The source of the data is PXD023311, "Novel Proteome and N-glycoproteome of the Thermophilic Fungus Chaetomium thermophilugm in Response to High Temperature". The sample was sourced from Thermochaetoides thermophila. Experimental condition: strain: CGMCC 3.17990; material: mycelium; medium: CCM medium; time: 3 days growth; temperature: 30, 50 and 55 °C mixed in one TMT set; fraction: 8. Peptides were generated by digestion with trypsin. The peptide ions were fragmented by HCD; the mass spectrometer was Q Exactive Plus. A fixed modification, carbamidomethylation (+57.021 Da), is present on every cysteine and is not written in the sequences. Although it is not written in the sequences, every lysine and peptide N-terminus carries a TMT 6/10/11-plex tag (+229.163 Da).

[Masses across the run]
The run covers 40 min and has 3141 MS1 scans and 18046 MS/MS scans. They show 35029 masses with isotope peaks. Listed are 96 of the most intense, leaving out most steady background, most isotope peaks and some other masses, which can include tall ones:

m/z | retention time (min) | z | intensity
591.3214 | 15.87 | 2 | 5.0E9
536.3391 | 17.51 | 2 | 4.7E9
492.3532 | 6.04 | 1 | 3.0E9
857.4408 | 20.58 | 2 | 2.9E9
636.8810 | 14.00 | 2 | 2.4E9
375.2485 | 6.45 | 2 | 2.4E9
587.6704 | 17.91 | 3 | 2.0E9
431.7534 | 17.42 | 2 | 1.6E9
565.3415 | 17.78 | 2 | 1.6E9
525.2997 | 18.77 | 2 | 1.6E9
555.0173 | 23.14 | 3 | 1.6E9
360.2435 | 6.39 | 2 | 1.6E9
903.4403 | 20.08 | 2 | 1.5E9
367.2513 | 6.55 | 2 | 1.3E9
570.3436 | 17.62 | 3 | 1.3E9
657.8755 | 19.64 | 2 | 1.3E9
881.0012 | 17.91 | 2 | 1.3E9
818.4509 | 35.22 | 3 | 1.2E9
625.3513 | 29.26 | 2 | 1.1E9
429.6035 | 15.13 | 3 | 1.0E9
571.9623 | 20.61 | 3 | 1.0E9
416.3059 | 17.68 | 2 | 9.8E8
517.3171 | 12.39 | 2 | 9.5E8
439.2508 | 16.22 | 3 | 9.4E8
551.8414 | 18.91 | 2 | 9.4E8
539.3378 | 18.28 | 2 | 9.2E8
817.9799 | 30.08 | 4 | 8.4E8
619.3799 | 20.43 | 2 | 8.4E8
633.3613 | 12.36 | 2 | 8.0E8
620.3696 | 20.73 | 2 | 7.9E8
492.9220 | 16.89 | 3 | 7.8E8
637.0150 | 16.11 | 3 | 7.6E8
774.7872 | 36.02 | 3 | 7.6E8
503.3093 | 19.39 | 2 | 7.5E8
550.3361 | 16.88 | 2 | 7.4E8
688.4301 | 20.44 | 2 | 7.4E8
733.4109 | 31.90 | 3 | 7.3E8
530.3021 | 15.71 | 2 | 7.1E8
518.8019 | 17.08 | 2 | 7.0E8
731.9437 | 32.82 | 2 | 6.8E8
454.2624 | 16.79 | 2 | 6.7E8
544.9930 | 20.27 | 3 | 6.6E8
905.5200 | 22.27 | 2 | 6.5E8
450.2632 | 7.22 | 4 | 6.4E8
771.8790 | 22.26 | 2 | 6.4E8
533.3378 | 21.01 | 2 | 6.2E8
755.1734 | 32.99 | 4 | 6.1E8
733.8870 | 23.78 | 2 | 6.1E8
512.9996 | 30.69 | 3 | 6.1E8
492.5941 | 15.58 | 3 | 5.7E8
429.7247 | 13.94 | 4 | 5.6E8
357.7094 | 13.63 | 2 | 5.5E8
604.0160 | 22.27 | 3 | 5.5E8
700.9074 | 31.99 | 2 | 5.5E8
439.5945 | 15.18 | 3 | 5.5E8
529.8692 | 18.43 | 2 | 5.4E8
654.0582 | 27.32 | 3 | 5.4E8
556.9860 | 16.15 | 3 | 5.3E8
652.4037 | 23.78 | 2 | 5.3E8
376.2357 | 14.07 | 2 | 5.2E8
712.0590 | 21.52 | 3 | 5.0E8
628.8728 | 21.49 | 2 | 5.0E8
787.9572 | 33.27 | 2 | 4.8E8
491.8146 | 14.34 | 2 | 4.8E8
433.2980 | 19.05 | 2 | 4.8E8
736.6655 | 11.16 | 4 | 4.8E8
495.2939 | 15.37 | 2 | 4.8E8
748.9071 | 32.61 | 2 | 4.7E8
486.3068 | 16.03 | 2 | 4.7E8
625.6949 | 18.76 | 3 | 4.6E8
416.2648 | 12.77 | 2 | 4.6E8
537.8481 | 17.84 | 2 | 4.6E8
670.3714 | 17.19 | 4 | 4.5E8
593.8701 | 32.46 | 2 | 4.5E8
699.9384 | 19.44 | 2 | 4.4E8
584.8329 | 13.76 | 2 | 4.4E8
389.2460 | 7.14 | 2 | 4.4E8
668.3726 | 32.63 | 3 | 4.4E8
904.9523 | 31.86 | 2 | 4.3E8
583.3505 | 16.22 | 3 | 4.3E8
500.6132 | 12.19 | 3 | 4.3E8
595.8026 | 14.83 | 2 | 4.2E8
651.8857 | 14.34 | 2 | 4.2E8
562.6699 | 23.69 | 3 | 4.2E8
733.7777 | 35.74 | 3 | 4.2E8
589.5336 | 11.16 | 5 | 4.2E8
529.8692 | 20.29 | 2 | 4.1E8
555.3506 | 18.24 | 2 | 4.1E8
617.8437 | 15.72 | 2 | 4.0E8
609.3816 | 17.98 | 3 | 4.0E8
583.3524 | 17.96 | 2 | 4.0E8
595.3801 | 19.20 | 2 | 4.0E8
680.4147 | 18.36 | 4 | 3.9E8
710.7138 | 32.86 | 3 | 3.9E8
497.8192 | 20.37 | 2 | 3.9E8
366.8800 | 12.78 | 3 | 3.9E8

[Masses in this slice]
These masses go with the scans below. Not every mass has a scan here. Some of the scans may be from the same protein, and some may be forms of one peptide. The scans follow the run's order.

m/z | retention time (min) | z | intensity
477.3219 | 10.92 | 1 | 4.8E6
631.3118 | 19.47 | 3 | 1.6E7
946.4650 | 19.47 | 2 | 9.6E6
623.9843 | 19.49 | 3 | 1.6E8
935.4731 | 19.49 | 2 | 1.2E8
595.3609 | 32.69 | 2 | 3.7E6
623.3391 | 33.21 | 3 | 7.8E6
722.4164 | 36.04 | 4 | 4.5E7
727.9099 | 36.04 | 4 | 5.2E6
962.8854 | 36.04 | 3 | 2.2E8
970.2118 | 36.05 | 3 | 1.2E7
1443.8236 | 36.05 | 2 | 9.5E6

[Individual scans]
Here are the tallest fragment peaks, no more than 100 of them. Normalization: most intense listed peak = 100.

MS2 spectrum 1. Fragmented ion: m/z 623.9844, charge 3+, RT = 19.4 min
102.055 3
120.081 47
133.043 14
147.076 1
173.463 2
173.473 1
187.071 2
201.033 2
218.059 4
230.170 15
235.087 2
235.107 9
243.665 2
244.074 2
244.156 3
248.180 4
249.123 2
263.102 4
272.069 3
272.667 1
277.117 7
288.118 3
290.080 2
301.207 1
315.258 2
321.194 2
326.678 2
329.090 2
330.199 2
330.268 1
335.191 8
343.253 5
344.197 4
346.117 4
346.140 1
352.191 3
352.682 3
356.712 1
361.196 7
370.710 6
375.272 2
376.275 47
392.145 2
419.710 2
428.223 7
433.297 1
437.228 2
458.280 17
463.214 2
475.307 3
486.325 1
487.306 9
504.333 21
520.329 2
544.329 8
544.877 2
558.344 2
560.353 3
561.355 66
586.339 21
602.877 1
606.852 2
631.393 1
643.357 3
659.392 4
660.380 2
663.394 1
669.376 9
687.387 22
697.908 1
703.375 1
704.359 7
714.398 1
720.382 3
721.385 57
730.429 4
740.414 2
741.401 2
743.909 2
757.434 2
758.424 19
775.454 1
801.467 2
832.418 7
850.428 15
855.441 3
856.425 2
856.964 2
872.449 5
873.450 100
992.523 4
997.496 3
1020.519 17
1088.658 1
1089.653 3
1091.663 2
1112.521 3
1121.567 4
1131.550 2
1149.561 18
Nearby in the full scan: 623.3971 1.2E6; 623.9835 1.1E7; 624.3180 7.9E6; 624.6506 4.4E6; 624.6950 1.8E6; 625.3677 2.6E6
Proposed peptides:
* LDQTADFECGQK, probability 99%
Interpreted peaks: {"376.275": "y_1", "504.333": "y_2", "561.355": "y_3", "721.385": "y_4", "361.196": "y_4++", "850.428": "y_5", "997.496": "y_6", "1112.521": "y_7", "343.253": "b_1", "458.280": "b_2", "586.339": "b_3", "687.387": "b_4", "758.424": "b_5", "873.450": "b_6", "1020.519": "b_7", "1149.561": "b_8", "486.325": "y_2-H2O", "487.306": "y_2-NH3", "244.156": "y_2-NH3++", "544.329": "y_3-NH3", "272.667": "y_3-NH3++", "703.375": "y_4-H2O", "704.359": "y_4-NH3", "352.682": "y_4-NH3++", "832.418": "y_5-H2O", "669.376": "b_4-H2O", "740.414": "b_5-H2O", "741.401": "b_5-NH3", "855.441": "b_6-H2O", "856.425": "b_6-NH3", "1131.550": "b_8-H2O", "315.258": "a_1", "558.344": "a_3", "659.392": "a_4", "730.429": "a_5", "992.523": "a_7", "1121.567": "a_8", "187.071": "internal-AD", "218.059": "internal-CG", "235.107": "internal-DF-CO", "249.123": "internal-FE-CO", "263.102": "internal-DF", "272.069": "internal-EC-H2O", "277.117": "internal-FE", "288.118": "internal-TAD", "290.080": "internal-EC", "346.117": "internal-CGQ", "392.145": "internal-DFE", "102.055": "imm(E)", "120.081": "imm(F)", "133.043": "imm(C(cam))", "230.170": "whole tag"}

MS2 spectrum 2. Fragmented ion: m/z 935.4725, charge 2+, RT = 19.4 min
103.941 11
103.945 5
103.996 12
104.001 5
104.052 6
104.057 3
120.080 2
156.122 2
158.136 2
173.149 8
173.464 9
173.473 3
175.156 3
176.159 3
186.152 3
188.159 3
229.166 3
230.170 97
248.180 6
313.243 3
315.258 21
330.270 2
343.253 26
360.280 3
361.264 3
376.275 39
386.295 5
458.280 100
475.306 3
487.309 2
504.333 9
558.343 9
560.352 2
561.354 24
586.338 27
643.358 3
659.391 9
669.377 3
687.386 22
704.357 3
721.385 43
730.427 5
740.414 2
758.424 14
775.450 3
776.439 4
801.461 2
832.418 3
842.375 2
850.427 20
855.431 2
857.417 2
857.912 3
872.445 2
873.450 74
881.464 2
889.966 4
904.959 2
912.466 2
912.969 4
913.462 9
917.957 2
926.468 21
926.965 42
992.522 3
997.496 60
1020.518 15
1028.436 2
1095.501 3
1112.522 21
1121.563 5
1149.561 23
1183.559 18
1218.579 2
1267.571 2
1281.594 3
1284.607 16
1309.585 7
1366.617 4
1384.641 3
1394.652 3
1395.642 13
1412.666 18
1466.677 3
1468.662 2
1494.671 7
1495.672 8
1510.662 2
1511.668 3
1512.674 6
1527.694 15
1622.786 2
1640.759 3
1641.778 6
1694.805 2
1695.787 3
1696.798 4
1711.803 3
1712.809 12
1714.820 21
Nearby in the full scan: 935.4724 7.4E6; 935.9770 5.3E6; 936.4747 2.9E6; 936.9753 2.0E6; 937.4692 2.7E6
Same neutral mass as scan 1, at another charge and at about the same time. Recurring here: that scan's b_8, y_1, y_2, y_3, y_4, y_5, y_6 and y_7.
Proposed peptides:
* LDQTADFECGQK, probability 99%
Interpreted peaks: {"376.275": "y_1", "504.333": "y_2", "561.354": "y_3", "721.385": "y_4", "850.427": "y_5", "997.496": "y_6", "1112.522": "y_7", "1183.559": "y_8", "1284.607": "y_9", "1412.666": "y_10", "1527.694": "y_11", "343.253": "b_1", "458.280": "b_2", "586.338": "b_3", "687.386": "b_4", "758.424": "b_5", "873.450": "b_6", "1020.518": "b_7", "1149.561": "b_8", "1309.585": "b_9", "1366.617": "b_10", "1494.671": "b_11", "487.309": "y_2-NH3", "704.357": "y_4-NH3", "832.418": "y_5-H2O", "1095.501": "y_7-NH3", "1267.571": "y_9-NH3", "1394.652": "y_10-H2O", "1395.642": "y_10-NH3", "1510.662": "y_11-NH3", "669.377": "b_4-H2O", "740.414": "b_5-H2O", "315.258": "a_1", "558.343": "a_3", "659.391": "a_4", "730.427": "a_5", "992.522": "a_7", "1121.563": "a_8", "1281.594": "a_9", "1466.677": "a_11", "926.468": "precursor-H2O++", "926.965": "precursor-NH3++", "120.080": "imm(F)", "230.170": "whole tag", "1495.672": "b_11 iso1", "1511.668": "y_11-NH3 iso1"}

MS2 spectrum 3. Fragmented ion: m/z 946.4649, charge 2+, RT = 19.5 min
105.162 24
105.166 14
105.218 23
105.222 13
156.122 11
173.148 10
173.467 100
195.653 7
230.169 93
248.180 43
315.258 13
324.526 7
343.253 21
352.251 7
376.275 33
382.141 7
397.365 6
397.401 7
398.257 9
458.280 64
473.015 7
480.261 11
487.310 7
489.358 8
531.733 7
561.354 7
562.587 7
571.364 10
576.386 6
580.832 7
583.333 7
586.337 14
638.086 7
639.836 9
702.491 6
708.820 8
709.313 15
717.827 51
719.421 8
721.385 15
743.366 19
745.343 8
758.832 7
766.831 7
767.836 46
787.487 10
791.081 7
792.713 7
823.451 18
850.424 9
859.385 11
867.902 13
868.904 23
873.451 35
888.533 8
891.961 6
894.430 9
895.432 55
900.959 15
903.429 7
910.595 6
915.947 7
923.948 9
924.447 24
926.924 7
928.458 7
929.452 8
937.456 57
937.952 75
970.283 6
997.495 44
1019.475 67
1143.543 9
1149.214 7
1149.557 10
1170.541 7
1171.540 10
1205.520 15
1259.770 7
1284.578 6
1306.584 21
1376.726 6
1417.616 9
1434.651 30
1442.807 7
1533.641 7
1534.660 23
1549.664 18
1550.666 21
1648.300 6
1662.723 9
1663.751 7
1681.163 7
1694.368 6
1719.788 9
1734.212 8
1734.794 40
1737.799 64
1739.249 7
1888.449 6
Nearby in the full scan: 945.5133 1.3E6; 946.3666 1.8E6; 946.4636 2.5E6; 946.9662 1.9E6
Against scan 1, this peptide measures about 21.98 Da heavier. Recurring here: scan 1's b_1, b_2, b_3, y_1, y_3, y_4, y_5 and y_6. Shifted by that mass: that scan's b_6 to 895.432, b_8 to 1171.540.
Proposed peptides:
* LDQTADFECGQK with a sodium ion in place of a proton (+21.982 Da); the site is not settled, probability 90%
Interpreted peaks: {"376.275": "y_1", "561.354": "y_3", "721.385": "y_4", "850.424": "y_5", "997.495": "y_6", "1306.584": "y_9", "1434.651": "y_10", "717.827": "y_10++", "1549.664": "y_11", "343.253": "b_1", "458.280": "b_2", "586.337": "b_3", "895.432": "b_6", "1171.540": "b_8", "487.310": "y_2-NH3", "1417.616": "y_10-NH3", "708.820": "y_10-H2O++", "709.313": "y_10-NH3++", "766.831": "y_11-NH3++", "315.258": "a_1", "1143.543": "a_8", "937.456": "precursor-H2O++", "937.952": "precursor-NH3++", "230.169": "whole tag", "1550.666": "y_11 iso1"}

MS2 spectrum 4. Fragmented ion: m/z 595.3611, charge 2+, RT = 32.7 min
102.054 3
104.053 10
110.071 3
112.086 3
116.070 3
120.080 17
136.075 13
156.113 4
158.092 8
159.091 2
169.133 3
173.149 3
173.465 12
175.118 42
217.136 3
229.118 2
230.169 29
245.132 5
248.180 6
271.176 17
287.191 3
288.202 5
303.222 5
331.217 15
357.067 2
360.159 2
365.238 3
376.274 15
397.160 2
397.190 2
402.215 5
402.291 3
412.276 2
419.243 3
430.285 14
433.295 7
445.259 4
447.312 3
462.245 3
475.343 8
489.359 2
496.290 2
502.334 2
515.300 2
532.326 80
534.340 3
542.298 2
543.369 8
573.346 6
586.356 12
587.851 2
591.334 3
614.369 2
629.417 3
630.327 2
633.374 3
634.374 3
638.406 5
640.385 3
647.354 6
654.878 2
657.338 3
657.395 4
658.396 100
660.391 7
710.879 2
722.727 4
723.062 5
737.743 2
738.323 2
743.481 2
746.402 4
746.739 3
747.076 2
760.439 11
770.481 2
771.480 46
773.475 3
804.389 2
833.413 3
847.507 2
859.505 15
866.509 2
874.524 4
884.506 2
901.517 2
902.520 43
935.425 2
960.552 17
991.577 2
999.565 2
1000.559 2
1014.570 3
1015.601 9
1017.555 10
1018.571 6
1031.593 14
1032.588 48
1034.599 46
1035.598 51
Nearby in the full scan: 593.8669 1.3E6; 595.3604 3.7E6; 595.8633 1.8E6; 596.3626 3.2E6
Proposed peptides:
* TVLDLMLR, probability 99%
Interpreted peaks: {"175.118": "y_1", "288.202": "y_2", "419.243": "y_3", "532.326": "y_4", "647.354": "y_5", "760.439": "y_6", "859.505": "y_7", "331.217": "b_1", "430.285": "b_2", "543.369": "b_3", "658.396": "b_4", "771.480": "b_5", "902.520": "b_6", "1015.601": "b_7", "158.092": "y_1-NH3", "271.176": "y_2-NH3", "402.215": "y_3-NH3", "515.300": "y_4-NH3", "630.327": "y_5-NH3", "412.276": "b_2-H2O", "640.385": "b_4-H2O", "884.506": "b_6-H2O", "303.222": "a_1", "402.291": "a_2", "743.481": "a_5", "874.524": "a_6", "586.356": "precursor-H2O++", "217.136": "internal-LM-CO", "229.118": "internal-LD", "245.132": "internal-LM", "360.159": "internal-DLM", "104.053": "imm(M)", "112.086": "imm(R-NH3)", "230.169": "whole tag"}

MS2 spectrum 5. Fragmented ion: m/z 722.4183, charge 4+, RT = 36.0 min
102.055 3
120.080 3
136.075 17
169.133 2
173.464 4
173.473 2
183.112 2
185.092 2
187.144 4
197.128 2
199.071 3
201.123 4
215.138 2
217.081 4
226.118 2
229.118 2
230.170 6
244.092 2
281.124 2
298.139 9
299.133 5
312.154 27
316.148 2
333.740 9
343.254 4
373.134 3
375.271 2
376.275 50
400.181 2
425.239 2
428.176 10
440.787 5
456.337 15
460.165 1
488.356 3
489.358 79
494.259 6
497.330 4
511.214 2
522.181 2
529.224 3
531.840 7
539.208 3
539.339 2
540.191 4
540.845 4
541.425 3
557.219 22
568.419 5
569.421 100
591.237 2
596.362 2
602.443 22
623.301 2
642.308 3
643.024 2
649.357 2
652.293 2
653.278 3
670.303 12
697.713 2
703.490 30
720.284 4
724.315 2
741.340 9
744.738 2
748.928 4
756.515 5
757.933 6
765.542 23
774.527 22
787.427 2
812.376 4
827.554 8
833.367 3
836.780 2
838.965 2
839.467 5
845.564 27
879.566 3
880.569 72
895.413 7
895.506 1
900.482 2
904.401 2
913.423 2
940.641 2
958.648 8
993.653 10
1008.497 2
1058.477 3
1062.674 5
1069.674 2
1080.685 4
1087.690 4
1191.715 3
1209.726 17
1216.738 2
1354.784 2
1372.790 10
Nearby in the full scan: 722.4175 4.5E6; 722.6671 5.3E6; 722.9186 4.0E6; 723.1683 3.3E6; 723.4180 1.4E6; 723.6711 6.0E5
Proposed peptides:
* LLIPVDLSEYPSNEEIAATLLK, probability 99%
Interpreted peaks: {"376.275": "y_1", "489.358": "y_2", "602.443": "y_3", "703.490": "y_4", "774.527": "y_5", "845.564": "y_6", "958.648": "y_7", "1087.690": "y_8", "1216.738": "y_9", "757.933": "y_12++", "839.467": "y_13++", "343.254": "b_1", "456.337": "b_2", "569.421": "b_3", "765.542": "b_5", "880.569": "b_6", "993.653": "b_7", "1080.685": "b_8", "1209.726": "b_9", "1372.790": "b_10", "756.515": "y_5-H2O", "827.554": "y_6-H2O", "940.641": "y_7-H2O", "1069.674": "y_8-H2O", "748.928": "y_12-H2O++", "1062.674": "b_8-H2O", "1191.715": "b_9-H2O", "1354.784": "b_10-H2O", "541.425": "a_3", "169.133": "internal-PV-CO", "183.112": "internal-LS-H2O", "185.092": "internal-PS", "187.144": "internal-TL-CO", "197.128": "internal-PV", "199.071": "internal-SE-H2O", "201.123": "internal-LS", "215.138": "internal-TL", "217.081": "internal-SE", "229.118": "internal-DL", "244.092": "internal-NE", "281.124": "internal-PSN-H2O", "298.139": "internal-DLS-H2O", "299.133": "internal-PSN", "312.154": "internal-PVD", "316.148": "internal-DLS", "373.134": "internal-NEE", "425.239": "internal-IPVD", "428.176": "internal-PSNE", "460.165": "internal-SNEE", "557.219": "internal-PSNEE", "670.303": "internal-PSNEEI", "102.055": "imm(E)", "136.075": "imm(Y)", "230.170": "whole tag"}

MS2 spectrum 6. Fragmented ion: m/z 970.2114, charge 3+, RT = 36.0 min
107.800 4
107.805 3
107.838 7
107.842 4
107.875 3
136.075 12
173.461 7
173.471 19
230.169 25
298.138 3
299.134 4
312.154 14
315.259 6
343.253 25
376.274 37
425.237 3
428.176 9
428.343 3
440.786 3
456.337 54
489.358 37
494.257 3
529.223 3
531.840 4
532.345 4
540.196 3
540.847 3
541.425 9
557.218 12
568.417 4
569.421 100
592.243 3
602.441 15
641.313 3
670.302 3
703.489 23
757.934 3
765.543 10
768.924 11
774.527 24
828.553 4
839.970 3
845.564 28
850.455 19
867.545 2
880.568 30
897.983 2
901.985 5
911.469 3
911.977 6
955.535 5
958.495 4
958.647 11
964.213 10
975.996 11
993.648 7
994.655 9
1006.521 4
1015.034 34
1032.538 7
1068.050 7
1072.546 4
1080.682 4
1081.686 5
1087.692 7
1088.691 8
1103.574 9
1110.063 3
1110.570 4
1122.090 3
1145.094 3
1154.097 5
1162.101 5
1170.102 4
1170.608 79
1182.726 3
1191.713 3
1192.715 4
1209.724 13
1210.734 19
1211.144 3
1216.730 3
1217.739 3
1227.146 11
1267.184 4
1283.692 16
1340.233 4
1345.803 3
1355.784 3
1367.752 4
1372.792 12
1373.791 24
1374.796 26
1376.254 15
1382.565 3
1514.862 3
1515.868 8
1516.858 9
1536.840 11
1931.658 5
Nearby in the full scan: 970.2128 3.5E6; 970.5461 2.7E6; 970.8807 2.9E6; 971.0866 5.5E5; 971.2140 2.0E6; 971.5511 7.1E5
Compared with scan 5, the neutral mass is about 21.97 Da heavier. Shared peaks include scan 5's y_1, y_2, y_3, y_4, y_5, y_6, y_7 and y_8. Shifted by that mass, divided by the ion's charge: that scan's y_12++ to 768.924, y_13++ to 850.455.
Proposed peptides:
* LLIPVDLSEYPSNEEIAATLLK plus a sodium ion in place of a proton (+21.982 Da), site not determined, probability 90%
Interpreted peaks: {"376.274": "y_1", "489.358": "y_2", "602.441": "y_3", "703.489": "y_4", "774.527": "y_5", "845.564": "y_6", "958.647": "y_7", "1087.692": "y_8", "1536.840": "y_12", "768.924": "y_12++", "850.455": "y_13++", "958.495": "y_15++", "1015.034": "y_16++", "1072.546": "y_17++", "1122.090": "y_18++", "1170.608": "y_19++", "1227.146": "y_20++", "1283.692": "y_21++", "343.253": "b_1", "456.337": "b_2", "569.421": "b_3", "765.543": "b_5", "880.568": "b_6", "993.648": "b_7", "1080.682": "b_8", "1209.724": "b_9", "1372.792": "b_10", "1006.521": "y_16-NH3++", "1162.101": "y_19-NH3++", "1191.713": "b_9-H2O", "315.259": "a_1", "428.343": "a_2", "541.425": "a_3", "964.213": "precursor-H2O+++", "299.134": "internal-PSN", "312.154": "internal-PVD", "425.237": "internal-IPVD", "641.313": "internal-PVDLSE", "136.075": "imm(Y)", "230.169": "whole tag", "1081.686": "b_8 iso1", "1088.691": "y_8 iso1", "1210.734": "b_9 iso1"}

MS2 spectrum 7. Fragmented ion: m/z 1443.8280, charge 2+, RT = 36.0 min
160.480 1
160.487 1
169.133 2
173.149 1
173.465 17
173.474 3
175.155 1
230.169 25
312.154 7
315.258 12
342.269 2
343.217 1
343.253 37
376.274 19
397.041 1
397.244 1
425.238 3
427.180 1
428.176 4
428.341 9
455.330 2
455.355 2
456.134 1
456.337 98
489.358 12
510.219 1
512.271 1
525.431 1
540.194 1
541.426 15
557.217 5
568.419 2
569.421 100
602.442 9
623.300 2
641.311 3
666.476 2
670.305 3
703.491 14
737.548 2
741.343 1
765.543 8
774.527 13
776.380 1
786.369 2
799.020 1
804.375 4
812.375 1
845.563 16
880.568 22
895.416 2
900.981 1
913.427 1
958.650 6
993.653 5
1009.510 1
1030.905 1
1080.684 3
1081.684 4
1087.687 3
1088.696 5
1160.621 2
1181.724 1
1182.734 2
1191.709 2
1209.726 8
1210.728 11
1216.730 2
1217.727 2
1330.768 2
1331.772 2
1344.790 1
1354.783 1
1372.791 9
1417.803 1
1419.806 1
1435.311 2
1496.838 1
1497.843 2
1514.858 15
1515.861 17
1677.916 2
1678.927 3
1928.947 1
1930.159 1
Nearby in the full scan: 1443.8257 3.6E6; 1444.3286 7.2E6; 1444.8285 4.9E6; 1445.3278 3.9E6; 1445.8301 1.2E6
Same neutral mass as scan 5, in a different charge state and at about the same time. Recurring here: scan 5's y_2, y_3, y_4, y_5, y_6, y_7, y_8 and y_9.
Proposed peptides:
* LLIPVDLSEYPSNEEIAATLLK, probability 99%
Interpreted peaks: {"376.274": "y_1", "489.358": "y_2", "602.442": "y_3", "703.491": "y_4", "774.527": "y_5", "845.563": "y_6", "958.650": "y_7", "1087.687": "y_8", "1216.730": "y_9", "1330.768": "y_10", "1417.803": "y_11", "1514.858": "y_12", "1677.916": "y_13", "343.253": "b_1", "456.337": "b_2", "569.421": "b_3", "666.476": "b_4", "765.543": "b_5", "880.568": "b_6", "993.653": "b_7", "1080.684": "b_8", "1209.726": "b_9", "1372.791": "b_10", "1496.838": "y_12-H2O", "1497.843": "y_12-NH3", "1191.709": "b_9-H2O", "1354.783": "b_10-H2O", "315.258": "a_1", "428.341": "a_2", "541.426": "a_3", "737.548": "a_5", "1181.724": "a_9", "1344.790": "a_10", "1435.311": "precursor-NH3++", "312.154": "internal-PVD", "425.238": "internal-IPVD", "428.176": "internal-PSNE", "512.271": "internal-PVDLS", "557.217": "internal-PSNEE", "641.311": "internal-PVDLSE", "670.305": "internal-PSNEEI", "230.169": "whole tag", "1081.684": "b_8 iso1", "1182.734": "a_9 iso1", "1210.728": "b_9 iso1", "1217.727": "y_9 iso1", "1331.772": "y_10 iso1", "1515.861": "y_12 iso1", "1678.927": "y_13 iso1"}

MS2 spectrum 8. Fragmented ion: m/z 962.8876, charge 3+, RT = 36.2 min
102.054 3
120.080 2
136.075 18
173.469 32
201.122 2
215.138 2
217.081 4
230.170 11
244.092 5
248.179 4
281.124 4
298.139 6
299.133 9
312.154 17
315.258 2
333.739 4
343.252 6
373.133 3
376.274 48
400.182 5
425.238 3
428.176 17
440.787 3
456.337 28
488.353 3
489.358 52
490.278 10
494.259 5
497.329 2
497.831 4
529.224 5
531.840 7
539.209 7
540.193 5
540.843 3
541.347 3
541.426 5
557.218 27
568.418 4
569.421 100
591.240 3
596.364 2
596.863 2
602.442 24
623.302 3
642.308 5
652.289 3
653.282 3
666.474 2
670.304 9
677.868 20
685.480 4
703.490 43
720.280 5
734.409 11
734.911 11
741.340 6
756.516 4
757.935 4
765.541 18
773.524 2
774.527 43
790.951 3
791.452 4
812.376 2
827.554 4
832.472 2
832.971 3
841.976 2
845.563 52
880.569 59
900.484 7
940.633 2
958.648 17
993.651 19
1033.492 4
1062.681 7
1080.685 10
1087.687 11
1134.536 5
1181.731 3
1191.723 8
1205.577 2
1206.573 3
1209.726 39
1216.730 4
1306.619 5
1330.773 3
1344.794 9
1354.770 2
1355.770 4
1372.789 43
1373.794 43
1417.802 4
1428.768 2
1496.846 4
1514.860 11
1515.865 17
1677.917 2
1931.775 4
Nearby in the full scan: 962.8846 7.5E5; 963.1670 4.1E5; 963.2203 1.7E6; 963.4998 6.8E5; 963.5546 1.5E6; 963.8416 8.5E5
Same neutral mass as scan 7, in a different charge state and at about the same time. Recurring here: scan 7's y_6, y_7, y_8, y_9, y_10, y_11, y_12 and y_13.
Proposed peptides:
* LLIPVDLSEYPSNEEIAATLLK, probability 99%
Interpreted peaks: {"376.274": "y_1", "489.358": "y_2", "602.442": "y_3", "703.490": "y_4", "774.527": "y_5", "845.563": "y_6", "958.648": "y_7", "1087.687": "y_8", "1216.730": "y_9", "1330.773": "y_10", "1417.802": "y_11", "1514.860": "y_12", "757.935": "y_12++", "1677.917": "y_13", "343.252": "b_1", "456.337": "b_2", "569.421": "b_3", "666.474": "b_4", "765.541": "b_5", "880.569": "b_6", "993.651": "b_7", "1080.685": "b_8", "1209.726": "b_9", "1372.789": "b_10", "685.480": "y_4-H2O", "756.516": "y_5-H2O", "827.554": "y_6-H2O", "940.633": "y_7-H2O", "1496.846": "y_12-H2O", "1062.681": "b_8-H2O", "1191.723": "b_9-H2O", "1354.770": "b_10-H2O", "315.258": "a_1", "541.426": "a_3", "1181.731": "a_9", "1344.794": "a_10", "201.122": "internal-LS", "215.138": "internal-TL", "217.081": "internal-SE", "244.092": "internal-NE", "281.124": "internal-PSN-H2O", "299.133": "internal-PSN", "312.154": "internal-PVD", "373.133": "internal-NEE", "425.238": "internal-IPVD", "428.176": "internal-PSNE", "557.218": "internal-PSNEE", "670.304": "internal-PSNEEI", "102.054": "imm(E)", "136.075": "imm(Y)", "230.170": "whole tag", "1373.794": "b_10 iso1", "1515.865": "y_12 iso1"}

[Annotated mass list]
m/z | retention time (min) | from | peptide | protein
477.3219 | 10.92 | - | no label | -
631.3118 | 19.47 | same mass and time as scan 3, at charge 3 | LDQTADFECGQK plus a sodium ion in place of a proton (+21.982 Da), site not determined | ATP citrate synthase (G0S248)
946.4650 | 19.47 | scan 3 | LDQTADFECGQK plus a sodium ion in place of a proton (+21.982 Da), site not determined | ATP citrate synthase (G0S248)
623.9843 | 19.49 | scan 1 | LDQTADFECGQK | ATP citrate synthase (G0S248)
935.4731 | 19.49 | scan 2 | LDQTADFECGQK | ATP citrate synthase (G0S248)
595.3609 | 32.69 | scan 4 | TVLDLMLR | ATP citrate synthase (G0S248)
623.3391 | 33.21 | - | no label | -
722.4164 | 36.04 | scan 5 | LLIPVDLSEYPSNEEIAATLLK | ATP citrate synthase (G0S248)
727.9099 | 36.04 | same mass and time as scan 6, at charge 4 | LLIPVDLSEYPSNEEIAATLLK with a sodium ion in place of a proton (+21.982 Da); the site is not settled | ATP citrate synthase (G0S248)
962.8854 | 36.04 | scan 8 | LLIPVDLSEYPSNEEIAATLLK | ATP citrate synthase (G0S248)
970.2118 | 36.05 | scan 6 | LLIPVDLSEYPSNEEIAATLLK, carrying a sodium ion in place of a proton (+21.982 Da) at an undetermined site | ATP citrate synthase (G0S248)
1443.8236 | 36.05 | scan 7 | LLIPVDLSEYPSNEEIAATLLK | ATP citrate synthase (G0S248)

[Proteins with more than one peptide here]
- Scans 1, 2, 3, 4, 5, 6, 7 and 8: 3 peptides of ATP citrate synthase (CTHT_0015970, G0S248, Chaetomium thermophilum). These scans cover residues 171-192, 248-259 and 376-383 of its 489 residues.